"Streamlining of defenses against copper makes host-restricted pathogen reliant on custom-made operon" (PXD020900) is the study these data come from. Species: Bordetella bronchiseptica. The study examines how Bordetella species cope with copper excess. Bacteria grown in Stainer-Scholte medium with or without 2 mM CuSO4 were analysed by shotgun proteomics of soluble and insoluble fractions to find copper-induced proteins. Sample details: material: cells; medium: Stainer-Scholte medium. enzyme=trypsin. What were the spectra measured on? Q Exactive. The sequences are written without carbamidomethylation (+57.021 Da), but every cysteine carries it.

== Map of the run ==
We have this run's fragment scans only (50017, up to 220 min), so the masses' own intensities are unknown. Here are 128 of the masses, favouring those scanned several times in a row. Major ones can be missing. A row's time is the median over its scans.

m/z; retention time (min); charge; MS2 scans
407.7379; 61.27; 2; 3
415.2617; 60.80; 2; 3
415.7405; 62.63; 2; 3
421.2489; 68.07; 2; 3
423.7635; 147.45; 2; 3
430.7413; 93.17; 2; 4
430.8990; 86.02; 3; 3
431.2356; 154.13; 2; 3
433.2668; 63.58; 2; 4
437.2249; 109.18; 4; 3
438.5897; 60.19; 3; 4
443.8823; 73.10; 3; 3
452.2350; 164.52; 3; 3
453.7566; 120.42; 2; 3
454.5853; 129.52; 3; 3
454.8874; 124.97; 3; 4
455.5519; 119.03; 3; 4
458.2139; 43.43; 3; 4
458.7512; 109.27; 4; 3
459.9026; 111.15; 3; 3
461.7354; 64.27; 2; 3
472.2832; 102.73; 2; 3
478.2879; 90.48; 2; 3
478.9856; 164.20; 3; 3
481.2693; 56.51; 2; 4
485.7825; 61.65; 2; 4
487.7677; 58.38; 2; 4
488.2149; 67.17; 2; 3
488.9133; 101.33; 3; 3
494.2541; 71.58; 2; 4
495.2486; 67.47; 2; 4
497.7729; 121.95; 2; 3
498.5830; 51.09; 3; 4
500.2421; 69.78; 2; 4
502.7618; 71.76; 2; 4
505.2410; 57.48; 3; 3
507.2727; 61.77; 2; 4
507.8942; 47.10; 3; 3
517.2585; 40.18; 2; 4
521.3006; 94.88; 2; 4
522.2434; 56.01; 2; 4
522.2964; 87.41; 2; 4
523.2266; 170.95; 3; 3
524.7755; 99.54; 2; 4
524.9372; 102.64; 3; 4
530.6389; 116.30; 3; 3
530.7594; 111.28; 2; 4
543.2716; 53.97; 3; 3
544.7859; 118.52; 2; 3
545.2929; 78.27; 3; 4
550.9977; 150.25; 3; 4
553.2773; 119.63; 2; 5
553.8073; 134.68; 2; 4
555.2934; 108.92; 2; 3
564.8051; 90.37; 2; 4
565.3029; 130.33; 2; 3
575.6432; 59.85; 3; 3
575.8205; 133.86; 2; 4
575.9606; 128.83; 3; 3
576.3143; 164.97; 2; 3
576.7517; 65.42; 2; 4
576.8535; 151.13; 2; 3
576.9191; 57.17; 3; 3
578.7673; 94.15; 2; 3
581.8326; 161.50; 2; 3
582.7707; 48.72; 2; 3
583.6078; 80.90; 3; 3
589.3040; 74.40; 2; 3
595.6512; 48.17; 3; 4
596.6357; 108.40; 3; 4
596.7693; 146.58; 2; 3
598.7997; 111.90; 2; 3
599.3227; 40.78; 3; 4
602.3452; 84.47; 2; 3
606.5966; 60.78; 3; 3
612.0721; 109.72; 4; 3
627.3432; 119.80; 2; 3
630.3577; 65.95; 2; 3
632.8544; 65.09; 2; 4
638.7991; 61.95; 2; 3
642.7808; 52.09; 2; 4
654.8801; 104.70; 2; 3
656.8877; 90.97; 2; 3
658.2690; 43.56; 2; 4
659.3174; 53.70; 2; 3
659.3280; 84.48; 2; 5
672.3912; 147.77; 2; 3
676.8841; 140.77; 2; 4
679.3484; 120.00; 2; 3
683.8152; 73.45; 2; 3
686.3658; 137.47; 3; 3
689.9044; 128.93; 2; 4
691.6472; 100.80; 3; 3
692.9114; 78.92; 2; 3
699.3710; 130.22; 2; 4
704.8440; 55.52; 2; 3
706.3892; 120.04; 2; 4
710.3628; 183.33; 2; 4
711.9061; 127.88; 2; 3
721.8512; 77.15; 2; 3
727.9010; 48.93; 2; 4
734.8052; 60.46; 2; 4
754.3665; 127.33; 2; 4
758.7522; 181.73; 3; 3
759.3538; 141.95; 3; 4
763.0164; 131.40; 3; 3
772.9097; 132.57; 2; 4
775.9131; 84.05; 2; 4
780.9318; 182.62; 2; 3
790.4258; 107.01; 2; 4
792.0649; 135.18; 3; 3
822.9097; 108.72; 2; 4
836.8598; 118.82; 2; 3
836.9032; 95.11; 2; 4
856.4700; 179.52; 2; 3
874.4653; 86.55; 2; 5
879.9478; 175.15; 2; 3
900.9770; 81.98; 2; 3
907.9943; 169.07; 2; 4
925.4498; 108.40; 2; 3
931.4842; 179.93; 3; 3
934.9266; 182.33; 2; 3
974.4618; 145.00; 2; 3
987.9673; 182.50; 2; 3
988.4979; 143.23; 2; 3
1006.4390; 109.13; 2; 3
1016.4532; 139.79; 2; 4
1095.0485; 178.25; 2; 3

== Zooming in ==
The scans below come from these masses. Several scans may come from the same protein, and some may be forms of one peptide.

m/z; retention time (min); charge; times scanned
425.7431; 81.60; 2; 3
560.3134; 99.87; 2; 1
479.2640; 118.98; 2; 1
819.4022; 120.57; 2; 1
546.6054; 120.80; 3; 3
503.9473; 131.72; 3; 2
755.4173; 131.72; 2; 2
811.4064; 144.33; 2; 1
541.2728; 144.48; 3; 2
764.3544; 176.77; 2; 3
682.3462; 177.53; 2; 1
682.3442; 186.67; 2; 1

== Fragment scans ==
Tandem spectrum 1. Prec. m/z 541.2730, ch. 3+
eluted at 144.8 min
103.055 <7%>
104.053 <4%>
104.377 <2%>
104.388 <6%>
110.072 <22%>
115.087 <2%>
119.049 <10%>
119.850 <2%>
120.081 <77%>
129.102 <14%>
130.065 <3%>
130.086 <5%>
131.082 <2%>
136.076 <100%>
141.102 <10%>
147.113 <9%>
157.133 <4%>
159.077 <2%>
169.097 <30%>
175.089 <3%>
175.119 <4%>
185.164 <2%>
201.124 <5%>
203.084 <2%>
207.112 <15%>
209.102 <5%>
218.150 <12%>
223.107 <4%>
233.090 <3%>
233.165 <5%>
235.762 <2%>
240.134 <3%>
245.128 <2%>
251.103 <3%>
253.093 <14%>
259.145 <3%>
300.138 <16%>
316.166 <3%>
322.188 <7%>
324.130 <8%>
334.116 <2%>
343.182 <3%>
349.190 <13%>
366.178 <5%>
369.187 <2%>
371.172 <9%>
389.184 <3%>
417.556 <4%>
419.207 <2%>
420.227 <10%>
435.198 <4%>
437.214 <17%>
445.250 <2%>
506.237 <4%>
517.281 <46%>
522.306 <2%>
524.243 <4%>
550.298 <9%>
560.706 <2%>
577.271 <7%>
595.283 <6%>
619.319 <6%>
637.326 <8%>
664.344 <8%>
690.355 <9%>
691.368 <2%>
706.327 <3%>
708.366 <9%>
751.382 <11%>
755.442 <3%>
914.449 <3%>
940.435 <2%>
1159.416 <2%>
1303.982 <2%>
Peaks accounted for:
y1: 147.113
y2: 218.150
y3: 349.190
y4: 420.227
y5: 517.281
y5^2+: 259.145
y6: 664.344
y7: 751.382
y8: 914.449
b3: 322.188
b4: 437.214
b5: 550.298
b6: 637.326
b7: 708.366
y1-H2O: 129.102
y1-NH3: 130.086
y2-NH3: 201.124
b4-H2O: 419.207
b6-H2O: 619.319
b7-H2O: 690.355
a2: 157.133
a5: 522.306
SA-CO internal: 131.082
PA-CO internal: 141.102
SA internal: 159.077
PA internal: 169.097
AM-CO internal: 175.089
AM internal: 203.084
AH internal: 209.102
YS-CO internal: 223.107
YS-H2O internal: 233.090
FP internal: 245.128
YS internal: 251.103
HD internal: 253.093
PAM internal: 300.138
FPA internal: 316.166
AHD internal: 324.130
HDI internal: 366.178
PAMA internal: 371.172
Imm-M: 104.053
Imm-H: 110.072
Imm-F: 120.081
Imm-Y: 136.076
Top hit: IAHDISAYSFPAMAK (0.99)

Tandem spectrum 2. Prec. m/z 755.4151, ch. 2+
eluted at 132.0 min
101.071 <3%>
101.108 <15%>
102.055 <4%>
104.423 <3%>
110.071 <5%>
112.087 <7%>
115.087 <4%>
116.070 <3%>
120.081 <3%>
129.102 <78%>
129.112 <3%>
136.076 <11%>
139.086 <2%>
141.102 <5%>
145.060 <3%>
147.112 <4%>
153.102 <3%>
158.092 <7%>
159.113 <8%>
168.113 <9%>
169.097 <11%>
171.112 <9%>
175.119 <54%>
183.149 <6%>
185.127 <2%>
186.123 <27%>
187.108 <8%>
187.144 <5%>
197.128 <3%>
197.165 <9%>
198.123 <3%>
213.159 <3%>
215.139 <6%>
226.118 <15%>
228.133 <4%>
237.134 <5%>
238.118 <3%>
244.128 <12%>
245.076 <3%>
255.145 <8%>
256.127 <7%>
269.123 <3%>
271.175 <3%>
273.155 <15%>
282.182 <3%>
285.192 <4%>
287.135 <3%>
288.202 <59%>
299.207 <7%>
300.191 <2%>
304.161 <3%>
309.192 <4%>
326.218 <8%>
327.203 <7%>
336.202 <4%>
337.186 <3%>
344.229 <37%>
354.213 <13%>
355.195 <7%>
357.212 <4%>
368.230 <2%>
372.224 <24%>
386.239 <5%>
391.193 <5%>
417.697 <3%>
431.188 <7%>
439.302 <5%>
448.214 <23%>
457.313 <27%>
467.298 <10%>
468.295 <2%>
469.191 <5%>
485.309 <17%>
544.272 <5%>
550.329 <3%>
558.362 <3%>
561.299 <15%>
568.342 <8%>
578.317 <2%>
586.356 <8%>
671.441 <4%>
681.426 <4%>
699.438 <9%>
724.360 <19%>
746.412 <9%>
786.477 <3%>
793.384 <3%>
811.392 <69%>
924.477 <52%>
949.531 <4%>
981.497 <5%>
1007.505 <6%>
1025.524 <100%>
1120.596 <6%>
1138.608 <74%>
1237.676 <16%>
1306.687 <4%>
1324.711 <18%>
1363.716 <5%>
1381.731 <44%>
Peaks accounted for:
y1: 175.119
y2: 304.161
y3: 391.193
y4: 448.214
y5: 561.299
y6: 724.360
y7: 811.392
y8: 924.477
y9: 1025.524
y10: 1138.608
y11: 1237.676
y12: 1324.711
y13: 1381.731
b2: 186.123
b3: 273.155
b4: 372.224
b5: 485.309
b6: 586.356
b7: 699.438
b8: 786.477
b9: 949.531
y1-NH3: 158.092
y2-NH3: 287.135
y4-NH3: 431.188
y5-NH3: 544.272
y7-H2O: 793.384
y9-H2O: 1007.505
y10-H2O: 1120.596
y12-H2O: 1306.687
y13-H2O: 1363.716
b2-H2O: 168.113
b2-NH3: 169.097
b3-H2O: 255.145
b3-NH3: 256.127
b4-H2O: 354.213
b4-NH3: 355.195
b5-H2O: 467.298
b6-H2O: 568.342
b7-H2O: 681.426
a1: 101.108
a4: 344.229
a5: 457.313
a6: 558.362
a7: 671.441
precursor-H2O^2+: 746.412
GS internal: 145.060
SV-CO internal: 159.113
LG internal: 171.112
SV internal: 187.108
LT-CO internal: 187.144
LT-H2O internal: 197.128
VL internal: 213.159
LT internal: 215.139
GSV-H2O internal: 226.118
GSV internal: 244.128
SVL-H2O internal: 282.182
SVL internal: 300.191
GSVL internal: 357.212
Imm-E: 102.055
Imm-R-NH3: 112.087
Imm-R: 129.112
Imm-Y: 136.076
Top hit: KGSVLTLSYLGSER (0.99)

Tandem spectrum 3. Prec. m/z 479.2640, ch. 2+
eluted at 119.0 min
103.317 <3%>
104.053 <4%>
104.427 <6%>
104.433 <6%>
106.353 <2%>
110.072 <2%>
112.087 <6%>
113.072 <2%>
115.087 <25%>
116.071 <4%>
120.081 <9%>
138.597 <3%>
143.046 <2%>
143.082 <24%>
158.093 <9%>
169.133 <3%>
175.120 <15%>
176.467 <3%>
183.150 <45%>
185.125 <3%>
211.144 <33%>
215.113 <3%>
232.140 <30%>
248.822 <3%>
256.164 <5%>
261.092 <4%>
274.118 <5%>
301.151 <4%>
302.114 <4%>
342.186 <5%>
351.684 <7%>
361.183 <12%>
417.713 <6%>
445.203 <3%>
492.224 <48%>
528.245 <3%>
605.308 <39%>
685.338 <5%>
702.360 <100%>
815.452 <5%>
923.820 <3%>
Peaks accounted for:
y1: 175.120
y2: 232.140
y3: 361.183
y4: 492.224
y5: 605.308
y6: 702.360
y6^2+: 351.684
y7: 815.452
b2: 143.082
b3: 256.164
y1-NH3: 158.093
y2-NH3: 215.113
y6-NH3: 685.338
a2: 115.087
LP-CO internal: 183.150
LP internal: 211.144
ME internal: 261.092
PLM internal: 342.186
Imm-M: 104.053
Imm-R-NH3: 112.087
Top hit: AALPLMEGR (0.99)

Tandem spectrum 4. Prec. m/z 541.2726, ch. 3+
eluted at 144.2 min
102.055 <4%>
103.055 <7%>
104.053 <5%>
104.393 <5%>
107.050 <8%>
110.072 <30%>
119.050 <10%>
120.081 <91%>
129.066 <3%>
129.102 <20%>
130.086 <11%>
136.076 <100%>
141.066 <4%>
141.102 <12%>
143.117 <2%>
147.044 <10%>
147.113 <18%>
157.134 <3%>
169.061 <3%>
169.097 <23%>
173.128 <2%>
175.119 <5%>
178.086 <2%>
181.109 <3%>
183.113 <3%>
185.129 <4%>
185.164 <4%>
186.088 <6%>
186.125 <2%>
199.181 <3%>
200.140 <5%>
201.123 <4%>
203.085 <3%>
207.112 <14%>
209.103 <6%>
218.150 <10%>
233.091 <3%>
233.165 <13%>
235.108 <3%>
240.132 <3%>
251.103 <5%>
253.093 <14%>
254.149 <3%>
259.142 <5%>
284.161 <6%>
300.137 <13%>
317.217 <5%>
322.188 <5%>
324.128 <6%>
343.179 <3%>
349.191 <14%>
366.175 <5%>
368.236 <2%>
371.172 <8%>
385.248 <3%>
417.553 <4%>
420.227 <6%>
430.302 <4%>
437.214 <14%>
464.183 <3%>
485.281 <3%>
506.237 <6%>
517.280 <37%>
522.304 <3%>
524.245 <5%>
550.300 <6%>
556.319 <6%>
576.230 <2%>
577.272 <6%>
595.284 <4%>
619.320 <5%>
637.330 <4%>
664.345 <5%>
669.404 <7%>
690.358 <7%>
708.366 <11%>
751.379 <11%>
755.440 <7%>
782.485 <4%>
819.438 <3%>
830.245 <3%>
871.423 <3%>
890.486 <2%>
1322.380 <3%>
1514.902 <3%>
The same precursor as scan 1. Recurring here: scan 1's y1, y2, y3, y4, y5, y5^2+, y6 and y7.
Peaks accounted for:
y1: 147.113
y2: 218.150
y3: 349.191
y4: 420.227
y5: 517.280
y5^2+: 259.142
y6: 664.345
y7: 751.379
b2: 185.129
b3: 322.188
b4: 437.214
b5: 550.300
b6: 637.330
b7: 708.366
b8: 871.423
y1-H2O: 129.102
y1-NH3: 130.086
y2-H2O: 200.140
y2-NH3: 201.123
b6-H2O: 619.320
b7-H2O: 690.358
a2: 157.134
a5: 522.304
PA-CO internal: 141.102
PA internal: 169.097
AH-CO internal: 181.109
AM internal: 203.085
AY-CO internal: 207.112
AH internal: 209.103
YS-H2O internal: 233.091
AY internal: 235.108
YS internal: 251.103
HD internal: 253.093
PAM internal: 300.137
AHD internal: 324.128
HDI internal: 366.175
PAMA internal: 371.172
Imm-M: 104.053
Imm-H: 110.072
Imm-F: 120.081
Imm-Y: 136.076
Top hit: IAHDISAYSFPAMAK (0.99)

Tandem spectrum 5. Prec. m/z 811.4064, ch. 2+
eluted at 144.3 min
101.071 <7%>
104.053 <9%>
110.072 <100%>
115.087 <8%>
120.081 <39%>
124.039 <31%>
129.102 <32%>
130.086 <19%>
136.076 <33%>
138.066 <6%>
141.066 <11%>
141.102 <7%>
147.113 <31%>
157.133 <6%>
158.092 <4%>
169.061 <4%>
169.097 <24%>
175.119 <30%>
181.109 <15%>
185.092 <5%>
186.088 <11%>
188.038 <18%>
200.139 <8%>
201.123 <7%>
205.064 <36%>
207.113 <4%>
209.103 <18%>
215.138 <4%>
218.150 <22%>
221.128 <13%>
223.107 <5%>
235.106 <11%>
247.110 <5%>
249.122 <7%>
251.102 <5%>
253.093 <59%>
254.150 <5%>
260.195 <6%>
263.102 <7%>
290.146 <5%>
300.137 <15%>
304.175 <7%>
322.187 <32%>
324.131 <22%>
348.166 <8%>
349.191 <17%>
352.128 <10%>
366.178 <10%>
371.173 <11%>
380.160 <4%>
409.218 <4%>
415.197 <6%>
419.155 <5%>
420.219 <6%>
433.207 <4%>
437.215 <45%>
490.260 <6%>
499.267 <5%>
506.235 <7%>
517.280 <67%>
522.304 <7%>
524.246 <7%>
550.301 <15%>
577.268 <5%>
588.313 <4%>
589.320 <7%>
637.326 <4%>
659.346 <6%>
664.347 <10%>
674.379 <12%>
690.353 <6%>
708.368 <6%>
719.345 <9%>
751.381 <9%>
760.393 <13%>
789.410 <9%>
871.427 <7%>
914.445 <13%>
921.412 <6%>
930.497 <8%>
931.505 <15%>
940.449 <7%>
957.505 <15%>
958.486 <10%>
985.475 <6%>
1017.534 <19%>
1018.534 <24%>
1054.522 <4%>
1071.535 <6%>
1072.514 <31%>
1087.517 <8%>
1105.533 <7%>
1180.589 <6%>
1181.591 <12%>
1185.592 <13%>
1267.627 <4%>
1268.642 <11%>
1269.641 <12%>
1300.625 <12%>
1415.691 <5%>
Same neutral mass as scan 1, at another charge and at about the same time. Shared peaks include that scan's b7, y1, y2, y3, y5, y6, y7 and y8.
Peaks accounted for:
y1: 147.113
y2: 218.150
y3: 349.191
y5: 517.280
y6: 664.347
y7: 751.381
y8: 914.445
y9: 985.475
y10: 1072.514
y11: 1185.592
y12: 1300.625
y13^2+: 719.345
b3: 322.187
b4: 437.215
b5: 550.301
b6: 637.326
b7: 708.368
b8: 871.427
b10: 1105.533
y1-H2O: 129.102
y1-NH3: 130.086
y2-H2O: 200.139
y2-NH3: 201.123
b3-H2O: 304.175
b7-H2O: 690.353
b9-H2O: 940.449
b10-H2O: 1087.517
a2: 157.133
a4: 409.218
a5: 522.304
PA-CO internal: 141.102
PA internal: 169.097
AH-CO internal: 181.109
AY-CO internal: 207.113
AH internal: 209.103
YS-CO internal: 223.107
AY internal: 235.106
YS internal: 251.102
HD internal: 253.093
PAM internal: 300.137
AHD internal: 324.131
HDI internal: 366.178
PAMA internal: 371.173
Imm-M: 104.053
Imm-H: 110.072
Imm-F: 120.081
Imm-Y: 136.076
Top hit: IAHDISAYSFPAMAK (0.99)
Another precursor seems to contribute: GM(ox)FSYSGLTAAQVDR/2 at m/z 809.88, with y1 175.119, b2 205.064, y2 290.146, y5 588.313, y6 659.346, y7 760.393, y9 930.497, y10 1017.534, y11 1180.589, y12 1267.627

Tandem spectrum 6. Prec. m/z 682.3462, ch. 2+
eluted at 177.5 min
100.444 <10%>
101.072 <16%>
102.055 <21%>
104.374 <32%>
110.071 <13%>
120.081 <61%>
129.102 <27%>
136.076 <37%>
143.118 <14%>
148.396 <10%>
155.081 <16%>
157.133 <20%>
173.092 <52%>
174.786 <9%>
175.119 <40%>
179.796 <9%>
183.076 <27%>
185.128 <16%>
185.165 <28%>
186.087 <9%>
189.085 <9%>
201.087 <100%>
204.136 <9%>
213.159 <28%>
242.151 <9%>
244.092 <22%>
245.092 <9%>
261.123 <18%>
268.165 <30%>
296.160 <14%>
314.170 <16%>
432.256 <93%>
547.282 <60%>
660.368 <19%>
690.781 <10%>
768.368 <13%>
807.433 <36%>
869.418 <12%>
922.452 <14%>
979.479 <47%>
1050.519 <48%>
Peaks accounted for:
y1: 175.119
y4: 432.256
y5: 547.282
y6: 660.368
y7: 807.433
y8: 922.452
y9: 979.479
y10: 1050.519
b2: 201.087
b3: 314.170
b2-H2O: 183.076
b3-H2O: 296.160
a1: 102.055
a2: 173.092
AI-CO internal: 157.133
AI internal: 185.128
IAG internal: 242.151
AGD internal: 244.092
Imm-F: 120.081
Top hit: EAIAGDFLDGLSR (0.99)

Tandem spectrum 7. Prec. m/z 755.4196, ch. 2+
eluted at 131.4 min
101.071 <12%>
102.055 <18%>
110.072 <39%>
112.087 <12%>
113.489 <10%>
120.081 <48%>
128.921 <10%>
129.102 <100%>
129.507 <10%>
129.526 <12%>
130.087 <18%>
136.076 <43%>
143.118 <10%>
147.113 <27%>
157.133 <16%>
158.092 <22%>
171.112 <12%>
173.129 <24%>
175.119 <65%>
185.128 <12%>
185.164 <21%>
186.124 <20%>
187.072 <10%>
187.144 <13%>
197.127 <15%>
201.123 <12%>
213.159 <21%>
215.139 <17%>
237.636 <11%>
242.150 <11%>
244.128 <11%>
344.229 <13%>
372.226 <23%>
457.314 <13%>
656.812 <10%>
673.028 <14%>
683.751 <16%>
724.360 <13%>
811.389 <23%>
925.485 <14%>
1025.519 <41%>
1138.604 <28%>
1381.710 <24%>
The same precursor as scan 2. The peaks in common include scan 2's b2, b4, y1, y6, y7, y9, y10 and y13.
Peaks accounted for:
y1: 175.119
y6: 724.360
y7: 811.389
y9: 1025.519
y10: 1138.604
y13: 1381.710
b2: 186.124
b4: 372.226
y1-NH3: 158.092
a4: 344.229
GSV internal: 244.128
Imm-E: 102.055
Imm-R-NH3: 112.087
Imm-Y: 136.076
Top hit: KGSVLTLSYLGSER (0.99)

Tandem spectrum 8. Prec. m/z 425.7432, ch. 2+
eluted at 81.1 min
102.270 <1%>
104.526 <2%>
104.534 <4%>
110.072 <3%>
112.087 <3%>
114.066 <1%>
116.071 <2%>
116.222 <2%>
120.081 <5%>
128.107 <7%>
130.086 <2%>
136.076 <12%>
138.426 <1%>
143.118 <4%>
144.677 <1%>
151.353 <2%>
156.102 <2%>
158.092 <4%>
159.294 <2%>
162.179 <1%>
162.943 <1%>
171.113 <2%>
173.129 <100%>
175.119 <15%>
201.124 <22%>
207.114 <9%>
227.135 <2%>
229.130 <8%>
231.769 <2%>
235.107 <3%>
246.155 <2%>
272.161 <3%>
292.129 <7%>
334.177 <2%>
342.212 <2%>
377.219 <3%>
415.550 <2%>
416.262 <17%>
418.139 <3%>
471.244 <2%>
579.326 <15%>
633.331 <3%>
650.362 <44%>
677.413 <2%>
Peaks accounted for:
y1: 175.119
y2: 246.155
y4: 416.262
y5: 579.326
y6: 650.362
b2: 201.124
b3: 272.161
y1-NH3: 158.092
y2-NH3: 229.130
y3-NH3: 342.212
y6-NH3: 633.331
a2: 173.129
GI-CO internal: 143.118
GI internal: 171.113
AY-CO internal: 207.114
AY internal: 235.107
AYG internal: 292.129
YGI internal: 334.177
Imm-R-NH3: 112.087
Imm-Y: 136.076
Top hit: SIAYGIAR (0.99)

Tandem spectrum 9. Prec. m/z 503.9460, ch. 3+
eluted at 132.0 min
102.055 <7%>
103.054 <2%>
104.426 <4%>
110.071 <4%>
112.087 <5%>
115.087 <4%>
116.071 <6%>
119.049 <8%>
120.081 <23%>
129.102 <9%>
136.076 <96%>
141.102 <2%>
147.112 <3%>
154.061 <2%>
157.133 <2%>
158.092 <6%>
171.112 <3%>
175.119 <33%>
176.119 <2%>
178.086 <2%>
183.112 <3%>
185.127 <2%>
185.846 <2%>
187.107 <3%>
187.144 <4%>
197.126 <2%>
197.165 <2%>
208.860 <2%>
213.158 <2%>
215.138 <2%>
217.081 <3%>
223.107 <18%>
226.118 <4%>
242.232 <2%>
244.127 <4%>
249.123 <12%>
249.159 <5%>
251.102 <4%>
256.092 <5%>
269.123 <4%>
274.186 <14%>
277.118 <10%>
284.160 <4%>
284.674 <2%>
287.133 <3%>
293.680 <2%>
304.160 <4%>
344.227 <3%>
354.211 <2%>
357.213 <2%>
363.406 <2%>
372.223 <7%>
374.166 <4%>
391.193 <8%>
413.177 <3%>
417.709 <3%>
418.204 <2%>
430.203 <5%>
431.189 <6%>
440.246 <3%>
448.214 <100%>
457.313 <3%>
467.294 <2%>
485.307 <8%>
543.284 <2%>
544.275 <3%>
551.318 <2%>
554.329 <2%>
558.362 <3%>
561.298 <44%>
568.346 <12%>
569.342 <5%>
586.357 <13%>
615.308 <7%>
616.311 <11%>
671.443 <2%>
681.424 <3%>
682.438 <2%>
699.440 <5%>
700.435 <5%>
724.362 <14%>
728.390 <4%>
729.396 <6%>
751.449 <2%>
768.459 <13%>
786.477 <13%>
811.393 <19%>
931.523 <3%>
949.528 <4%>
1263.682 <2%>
The same neutral mass as scan 2, in a different charge state and at about the same time. The peaks in common include that scan's b9, y1, y2, y3, y4, y5, y6 and y7.
Peaks accounted for:
y1: 175.119
y2: 304.160
y3: 391.193
y4: 448.214
y5: 561.298
y6: 724.362
y7: 811.393
b4: 372.223
b5: 485.307
b6: 586.357
b6^2+: 293.680
b7: 699.440
b8: 786.477
b9: 949.528
y1-NH3: 158.092
y2-NH3: 287.133
y3-NH3: 374.166
y4-H2O: 430.203
y4-NH3: 431.189
y5-H2O: 543.284
y5-NH3: 544.275
b4-H2O: 354.211
b5-H2O: 467.294
b6-H2O: 568.346
b6-H2O^2+: 284.674
b7-H2O: 681.424
b8-H2O: 768.459
b9-H2O: 931.523
b11-H2O^2+: 551.318
a4: 344.227
a5: 457.313
a6: 558.362
a7: 671.443
LG internal: 171.112
SV internal: 187.107
LT-CO internal: 187.144
LT-H2O internal: 197.126
VL internal: 213.158
LT internal: 215.138
SE internal: 217.081
SY-CO internal: 223.107
GSV-H2O internal: 226.118
GSV internal: 244.127
SY internal: 251.102
GSVL internal: 357.213
Imm-E: 102.055
Imm-R-NH3: 112.087
Imm-Y: 136.076
Top hit: KGSVLTLSYLGSER (0.99)

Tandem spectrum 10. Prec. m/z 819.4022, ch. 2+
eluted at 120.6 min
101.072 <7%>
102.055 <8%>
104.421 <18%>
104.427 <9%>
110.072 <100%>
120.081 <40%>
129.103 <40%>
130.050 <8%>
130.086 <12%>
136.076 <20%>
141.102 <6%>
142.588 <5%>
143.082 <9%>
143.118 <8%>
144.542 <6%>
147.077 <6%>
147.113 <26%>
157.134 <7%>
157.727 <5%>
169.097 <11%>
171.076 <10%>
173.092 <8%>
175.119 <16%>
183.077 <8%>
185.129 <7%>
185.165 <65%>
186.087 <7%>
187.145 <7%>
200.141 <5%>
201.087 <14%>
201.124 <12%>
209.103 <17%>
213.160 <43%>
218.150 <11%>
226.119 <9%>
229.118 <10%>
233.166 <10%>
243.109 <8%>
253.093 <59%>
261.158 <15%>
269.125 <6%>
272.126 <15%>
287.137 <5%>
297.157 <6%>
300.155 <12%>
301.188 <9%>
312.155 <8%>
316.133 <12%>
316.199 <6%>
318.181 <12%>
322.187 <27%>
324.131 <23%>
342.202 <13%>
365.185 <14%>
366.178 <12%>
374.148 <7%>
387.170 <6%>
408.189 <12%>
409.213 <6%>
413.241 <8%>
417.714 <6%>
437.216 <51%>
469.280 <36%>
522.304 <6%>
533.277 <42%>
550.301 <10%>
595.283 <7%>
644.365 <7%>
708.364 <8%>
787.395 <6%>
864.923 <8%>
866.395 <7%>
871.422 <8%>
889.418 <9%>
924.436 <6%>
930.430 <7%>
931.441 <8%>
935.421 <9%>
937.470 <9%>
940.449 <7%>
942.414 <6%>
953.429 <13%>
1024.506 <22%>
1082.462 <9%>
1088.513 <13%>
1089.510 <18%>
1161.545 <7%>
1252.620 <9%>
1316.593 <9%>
Against scan 5, the neutral mass is about 15.99 Da heavier. Shared peaks include scan 5's b3, b4, b5, b7, b8, y1 and y2. Moved by the same mass: scan 5's y3 to 365.185, y5 to 533.277, y8 to 930.430, y10 to 1088.513, y12 to 1316.593.
Peaks accounted for:
y1: 147.113
y2: 218.150
y3: 365.185
y5: 533.277
y8: 930.430
y10: 1088.513
y12: 1316.593
b2: 185.129
b3: 322.187
b4: 437.216
b5: 550.301
b7: 708.364
b8: 871.422
y1-H2O: 129.103
y1-NH3: 130.086
y2-H2O: 200.141
y2-NH3: 201.124
y3-CH4SO: 301.188
y5-CH4SO: 469.280
y10-CH4SO: 1024.506
y12-CH4SO: 1252.620
b9-H2O: 940.449
a2: 157.134
a5: 522.304
PAM(ox) internal: 316.133
AHD internal: 324.131
HDI internal: 366.178
PAM(ox)A internal: 387.170
Imm-H: 110.072
Imm-F: 120.081
Imm-Y: 136.076
y8 M+1: 931.441
Top hit: IAHDISAYSFPAM(ox)AK (0.99)
Another precursor seems to contribute: LVEAAAESSEELM(ox)NK/2 at m/z 818.89, with b2 213.160, y2 261.158, b3 342.202, y3 408.189, b4 413.241, y7 866.395, y8 953.429, y9 1082.462

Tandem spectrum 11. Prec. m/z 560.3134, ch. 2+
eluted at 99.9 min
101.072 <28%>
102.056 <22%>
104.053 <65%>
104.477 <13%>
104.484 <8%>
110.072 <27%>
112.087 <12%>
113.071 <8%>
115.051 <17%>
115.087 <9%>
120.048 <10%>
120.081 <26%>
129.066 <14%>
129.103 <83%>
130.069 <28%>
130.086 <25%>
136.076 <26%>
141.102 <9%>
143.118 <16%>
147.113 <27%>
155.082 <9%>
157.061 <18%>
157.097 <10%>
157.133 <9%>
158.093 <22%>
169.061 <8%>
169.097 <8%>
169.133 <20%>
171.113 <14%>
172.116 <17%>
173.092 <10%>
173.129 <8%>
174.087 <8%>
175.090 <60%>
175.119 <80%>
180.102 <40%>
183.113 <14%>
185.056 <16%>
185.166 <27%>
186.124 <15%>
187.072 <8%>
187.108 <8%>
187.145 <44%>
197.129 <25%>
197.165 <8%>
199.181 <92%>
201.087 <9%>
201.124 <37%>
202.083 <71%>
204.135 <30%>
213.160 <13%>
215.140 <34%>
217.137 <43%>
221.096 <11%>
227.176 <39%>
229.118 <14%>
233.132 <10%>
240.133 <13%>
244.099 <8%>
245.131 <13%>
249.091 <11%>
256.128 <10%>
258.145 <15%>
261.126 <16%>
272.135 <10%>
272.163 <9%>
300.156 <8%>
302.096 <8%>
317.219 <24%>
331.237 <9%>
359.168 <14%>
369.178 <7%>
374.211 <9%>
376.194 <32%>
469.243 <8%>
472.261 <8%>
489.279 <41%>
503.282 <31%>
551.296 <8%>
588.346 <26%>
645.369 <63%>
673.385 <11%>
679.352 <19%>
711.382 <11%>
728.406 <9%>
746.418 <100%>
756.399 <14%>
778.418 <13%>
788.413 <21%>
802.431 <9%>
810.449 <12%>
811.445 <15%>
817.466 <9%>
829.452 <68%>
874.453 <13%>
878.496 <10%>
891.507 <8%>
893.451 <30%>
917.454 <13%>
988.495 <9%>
Peaks accounted for:
y1: 175.119
y3: 376.194
y4: 489.279
y5: 588.346
y6: 645.369
y7: 746.418
y8: 893.451
b2: 227.176
b3: 374.211
y1-NH3: 158.093
y2-NH3: 272.135
y3-NH3: 359.168
y7-H2O: 728.406
y8-CH4SO: 829.452
a2: 199.181
TGV-H2O internal: 240.133
TGV internal: 258.145
Imm-M: 104.053
Imm-R-NH3: 112.087
Top hit: ILM(ox)TGVLSNR (0.99)
Another precursor seems to contribute: MAEDGIGELGK/2 at m/z 560.27, with y1 147.113, y2 204.135, y3 317.219, y5 503.282, y7 673.385, y8 788.413, y9 917.454, y10 988.495

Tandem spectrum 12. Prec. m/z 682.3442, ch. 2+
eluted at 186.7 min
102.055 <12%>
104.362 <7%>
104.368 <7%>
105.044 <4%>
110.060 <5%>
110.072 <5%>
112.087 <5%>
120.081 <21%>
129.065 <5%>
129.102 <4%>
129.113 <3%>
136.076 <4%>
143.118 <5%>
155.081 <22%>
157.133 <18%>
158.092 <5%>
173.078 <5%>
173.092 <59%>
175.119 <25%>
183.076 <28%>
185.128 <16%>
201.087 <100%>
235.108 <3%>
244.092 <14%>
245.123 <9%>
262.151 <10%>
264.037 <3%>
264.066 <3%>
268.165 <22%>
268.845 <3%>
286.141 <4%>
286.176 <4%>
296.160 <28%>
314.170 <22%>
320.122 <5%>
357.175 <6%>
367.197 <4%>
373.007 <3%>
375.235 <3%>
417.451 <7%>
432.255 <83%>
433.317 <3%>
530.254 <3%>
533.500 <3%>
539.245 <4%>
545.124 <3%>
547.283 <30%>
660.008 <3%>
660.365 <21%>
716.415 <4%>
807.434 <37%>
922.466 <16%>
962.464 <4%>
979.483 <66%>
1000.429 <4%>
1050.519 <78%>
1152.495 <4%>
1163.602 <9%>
The same precursor as scan 6, but 9 min later. Recurring here: scan 6's y1, y4, y5, y6, y7, y8, y9 and y10.
Peaks accounted for:
y1: 175.119
y2: 262.151
y3: 375.235
y4: 432.255
y5: 547.283
y6: 660.365
y7: 807.434
y8: 922.466
y9: 979.483
y10: 1050.519
y11: 1163.602
b2: 201.087
b3: 314.170
y1-NH3: 158.092
y2-NH3: 245.123
y5-NH3: 530.254
y9-NH3: 962.464
b2-H2O: 183.076
b3-H2O: 296.160
b4-H2O: 367.197
b6-H2O: 539.245
a1: 102.055
a2: 173.092
a3: 286.176
AG internal: 129.065
AI-CO internal: 157.133
AI internal: 185.128
AGD internal: 244.092
LDG internal: 286.141
GDF internal: 320.122
IAGD internal: 357.175
Imm-R-NH3: 112.087
Imm-F: 120.081
Imm-R: 129.113
Top hit: EAIAGDFLDGLSR (0.99)

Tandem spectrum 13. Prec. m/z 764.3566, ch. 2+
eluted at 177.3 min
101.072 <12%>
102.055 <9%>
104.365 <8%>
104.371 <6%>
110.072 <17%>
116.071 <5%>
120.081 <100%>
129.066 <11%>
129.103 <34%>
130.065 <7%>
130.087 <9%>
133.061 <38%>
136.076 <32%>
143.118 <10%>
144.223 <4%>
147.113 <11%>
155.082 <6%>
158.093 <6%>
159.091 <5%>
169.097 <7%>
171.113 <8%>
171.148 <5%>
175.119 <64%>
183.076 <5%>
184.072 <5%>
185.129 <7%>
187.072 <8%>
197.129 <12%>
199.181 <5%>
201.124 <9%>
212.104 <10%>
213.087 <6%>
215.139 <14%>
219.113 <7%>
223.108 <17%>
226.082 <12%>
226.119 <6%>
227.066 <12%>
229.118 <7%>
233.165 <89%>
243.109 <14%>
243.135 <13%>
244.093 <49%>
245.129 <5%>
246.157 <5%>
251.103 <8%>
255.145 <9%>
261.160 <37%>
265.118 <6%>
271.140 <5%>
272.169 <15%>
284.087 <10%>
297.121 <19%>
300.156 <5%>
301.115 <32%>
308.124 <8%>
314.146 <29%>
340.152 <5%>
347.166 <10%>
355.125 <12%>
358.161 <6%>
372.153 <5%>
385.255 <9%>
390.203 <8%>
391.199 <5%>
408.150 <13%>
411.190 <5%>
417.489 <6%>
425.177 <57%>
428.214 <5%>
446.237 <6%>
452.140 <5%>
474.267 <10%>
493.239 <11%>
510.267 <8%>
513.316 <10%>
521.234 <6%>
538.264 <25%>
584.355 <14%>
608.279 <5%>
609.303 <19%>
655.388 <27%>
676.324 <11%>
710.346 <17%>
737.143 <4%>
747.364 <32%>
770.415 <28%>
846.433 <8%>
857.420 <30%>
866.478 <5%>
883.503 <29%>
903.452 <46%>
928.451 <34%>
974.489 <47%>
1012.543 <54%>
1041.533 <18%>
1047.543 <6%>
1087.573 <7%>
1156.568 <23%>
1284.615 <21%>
Peaks accounted for:
y1: 175.119
y3: 347.166
y4: 446.237
y5: 609.303
y6: 710.346
y7: 857.420
y8: 928.451
y9: 1041.533
y10: 1156.568
y12: 1284.615
b2: 244.093
b3: 301.115
b4: 372.153
y1-NH3: 158.093
b2-H2O: 226.082
b2-NH3: 227.066
b3-NH3: 284.087
b4-NH3: 355.125
ADL internal: 300.156
Imm-Q: 101.072
Imm-F: 120.081
Imm-Y: 136.076
Top hit: DQGADLAFTYVGDR (0.99)

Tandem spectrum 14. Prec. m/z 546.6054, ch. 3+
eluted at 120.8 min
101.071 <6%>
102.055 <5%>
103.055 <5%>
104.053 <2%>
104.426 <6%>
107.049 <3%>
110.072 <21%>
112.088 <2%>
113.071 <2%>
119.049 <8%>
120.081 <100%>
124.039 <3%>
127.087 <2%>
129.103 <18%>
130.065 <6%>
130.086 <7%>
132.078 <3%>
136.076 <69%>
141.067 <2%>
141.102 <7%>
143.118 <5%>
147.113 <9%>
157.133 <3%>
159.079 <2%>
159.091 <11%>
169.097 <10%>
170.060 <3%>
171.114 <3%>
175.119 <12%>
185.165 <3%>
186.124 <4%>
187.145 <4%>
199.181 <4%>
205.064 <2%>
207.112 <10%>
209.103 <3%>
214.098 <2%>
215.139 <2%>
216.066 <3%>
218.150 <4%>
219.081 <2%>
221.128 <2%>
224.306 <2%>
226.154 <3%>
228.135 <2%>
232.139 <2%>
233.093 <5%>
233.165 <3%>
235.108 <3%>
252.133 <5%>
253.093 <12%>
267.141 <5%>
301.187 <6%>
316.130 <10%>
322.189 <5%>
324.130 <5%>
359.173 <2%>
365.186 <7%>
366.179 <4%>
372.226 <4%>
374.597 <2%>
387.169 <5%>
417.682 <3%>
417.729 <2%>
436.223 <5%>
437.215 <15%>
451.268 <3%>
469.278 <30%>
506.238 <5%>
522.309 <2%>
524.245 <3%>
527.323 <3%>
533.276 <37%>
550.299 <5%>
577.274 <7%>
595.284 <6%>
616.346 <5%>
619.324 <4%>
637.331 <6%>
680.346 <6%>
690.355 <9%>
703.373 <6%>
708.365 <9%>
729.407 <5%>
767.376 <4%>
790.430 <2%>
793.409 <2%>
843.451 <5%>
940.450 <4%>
Same neutral mass as scan 10, at another charge and at about the same time. Recurring here: that scan's b3, b4, b5, b7, y1, y2, y3 and y5.
Peaks accounted for:
y1: 147.113
y2: 218.150
y3: 365.186
y4: 436.223
y5: 533.276
y5^2+: 267.141
y6: 680.346
y7: 767.376
b3: 322.189
b4: 437.215
b5: 550.299
b6: 637.331
b7: 708.365
y1-H2O: 129.103
y1-NH3: 130.086
y3-CH4SO: 301.187
y4-CH4SO: 372.226
y5-CH4SO: 469.278
y6-CH4SO: 616.346
y7-CH4SO: 703.373
b6-H2O: 619.324
b7-H2O: 690.355
b9-H2O: 940.450
a2: 157.133
PA-CO internal: 141.102
PA internal: 169.097
AY-CO internal: 207.112
AH internal: 209.103
AM(ox) internal: 219.081
AY internal: 235.108
HD internal: 253.093
PAM(ox) internal: 316.130
AHD internal: 324.130
HDI internal: 366.179
PAM(ox)A internal: 387.169
Imm-M: 104.053
Imm-H: 110.072
Imm-F: 120.081
Imm-Y: 136.076
Top hit: IAHDISAYSFPAM(ox)AK (0.99)

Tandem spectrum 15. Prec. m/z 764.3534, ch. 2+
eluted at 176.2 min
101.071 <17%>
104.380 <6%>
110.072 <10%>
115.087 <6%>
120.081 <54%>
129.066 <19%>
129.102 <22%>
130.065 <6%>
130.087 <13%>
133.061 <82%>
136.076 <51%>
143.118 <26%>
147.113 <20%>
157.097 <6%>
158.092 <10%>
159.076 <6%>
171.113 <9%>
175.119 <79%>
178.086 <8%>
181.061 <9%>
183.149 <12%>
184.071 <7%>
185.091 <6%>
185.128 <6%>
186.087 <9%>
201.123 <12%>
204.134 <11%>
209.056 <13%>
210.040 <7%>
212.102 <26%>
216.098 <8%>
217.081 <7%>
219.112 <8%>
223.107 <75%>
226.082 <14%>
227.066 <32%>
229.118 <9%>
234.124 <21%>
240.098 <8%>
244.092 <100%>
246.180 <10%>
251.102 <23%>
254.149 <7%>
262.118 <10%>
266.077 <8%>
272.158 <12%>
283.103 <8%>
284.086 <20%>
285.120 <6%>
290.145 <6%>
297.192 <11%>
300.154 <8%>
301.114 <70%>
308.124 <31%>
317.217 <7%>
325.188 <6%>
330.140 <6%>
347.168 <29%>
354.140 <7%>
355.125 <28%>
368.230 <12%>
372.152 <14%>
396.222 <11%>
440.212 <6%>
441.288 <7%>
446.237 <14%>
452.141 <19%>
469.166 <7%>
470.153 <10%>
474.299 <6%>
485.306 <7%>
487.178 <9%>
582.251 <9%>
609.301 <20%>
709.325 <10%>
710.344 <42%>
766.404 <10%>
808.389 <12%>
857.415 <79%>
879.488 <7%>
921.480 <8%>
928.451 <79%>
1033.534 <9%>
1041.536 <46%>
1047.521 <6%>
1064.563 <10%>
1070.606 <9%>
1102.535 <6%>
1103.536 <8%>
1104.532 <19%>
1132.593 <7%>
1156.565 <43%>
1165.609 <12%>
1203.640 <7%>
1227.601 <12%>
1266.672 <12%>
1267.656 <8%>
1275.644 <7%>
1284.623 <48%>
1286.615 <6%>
The same precursor as scan 13. The peaks in common include that scan's y4, y5, y6, y7, y8, y9, y10 and y12.
Peaks accounted for:
y1: 175.119
y2: 290.145
y3: 347.168
y4: 446.237
y5: 609.301
y6: 710.344
y7: 857.415
y8: 928.451
y9: 1041.536
y10: 1156.565
y11: 1227.601
y12: 1284.623
b2: 244.092
b3: 301.114
b4: 372.152
b5: 487.178
y1-NH3: 158.092
y3-NH3: 330.140
b2-H2O: 226.082
b2-NH3: 227.066
b3-H2O: 283.103
b3-NH3: 284.086
b4-H2O: 354.140
b4-NH3: 355.125
b5-H2O: 469.166
b5-NH3: 470.153
b6-H2O: 582.251
a2: 216.098
GA internal: 129.066
VG-CO internal: 129.102
VG internal: 157.097
LA internal: 185.128
QG internal: 186.087
DL-CO internal: 201.123
AF internal: 219.112
DL internal: 229.118
ADL internal: 300.154
Imm-Q: 101.071
Imm-F: 120.081
Imm-Y: 136.076
Top hit: DQGADLAFTYVGDR (0.99)

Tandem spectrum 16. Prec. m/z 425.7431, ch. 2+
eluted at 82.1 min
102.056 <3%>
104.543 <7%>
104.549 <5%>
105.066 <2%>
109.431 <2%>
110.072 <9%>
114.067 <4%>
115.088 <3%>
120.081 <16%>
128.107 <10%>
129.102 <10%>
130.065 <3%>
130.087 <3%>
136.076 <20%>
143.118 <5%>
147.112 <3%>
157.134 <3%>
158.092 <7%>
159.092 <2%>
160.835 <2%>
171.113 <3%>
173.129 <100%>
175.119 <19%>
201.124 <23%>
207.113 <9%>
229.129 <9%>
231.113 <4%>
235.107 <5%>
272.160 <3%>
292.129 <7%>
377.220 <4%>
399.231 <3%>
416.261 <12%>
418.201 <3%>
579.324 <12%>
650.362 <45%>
The same precursor as scan 8. Recurring here: that scan's b2, b3, y1, y4, y5 and y6.
Peaks accounted for:
y1: 175.119
y4: 416.261
y5: 579.324
y6: 650.362
b2: 201.124
b3: 272.160
y1-NH3: 158.092
y2-NH3: 229.129
y4-NH3: 399.231
a2: 173.129
GI-CO internal: 143.118
GI internal: 171.113
AY-CO internal: 207.113
AY internal: 235.107
AYG internal: 292.129
Imm-Y: 136.076
Top hit: SIAYGIAR (0.98)

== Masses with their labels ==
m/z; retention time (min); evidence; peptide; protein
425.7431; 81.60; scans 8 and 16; SIAYGIAR; fabI
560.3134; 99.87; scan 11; ILM(ox)TGVLSNR; fabI
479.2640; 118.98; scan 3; AALPLMEGR; fabI
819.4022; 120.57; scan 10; IAHDISAYSFPAM(ox)AK; fabI
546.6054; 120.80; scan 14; IAHDISAYSFPAM(ox)AK; fabI
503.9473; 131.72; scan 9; KGSVLTLSYLGSER; fabI
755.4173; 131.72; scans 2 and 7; KGSVLTLSYLGSER; fabI
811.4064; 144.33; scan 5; IAHDISAYSFPAMAK; fabI
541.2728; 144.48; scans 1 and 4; IAHDISAYSFPAMAK; fabI
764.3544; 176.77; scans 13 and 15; DQGADLAFTYVGDR; fabI
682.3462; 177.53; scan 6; EAIAGDFLDGLSR; fabI
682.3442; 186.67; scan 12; EAIAGDFLDGLSR; fabI

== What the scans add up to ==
- Scans 1, 2, 3, 4, 5, 6, 7, 8, 9, 10, 11, 12, 13, 14, 15 and 16: 7 peptides of Enoyl-[acyl-carrier-protein] reductase [NADH] (fabI, A0ABR4RI26). These scans cover residues 9-26, 30-43, 98-110 and 115-152 of its 261 residues.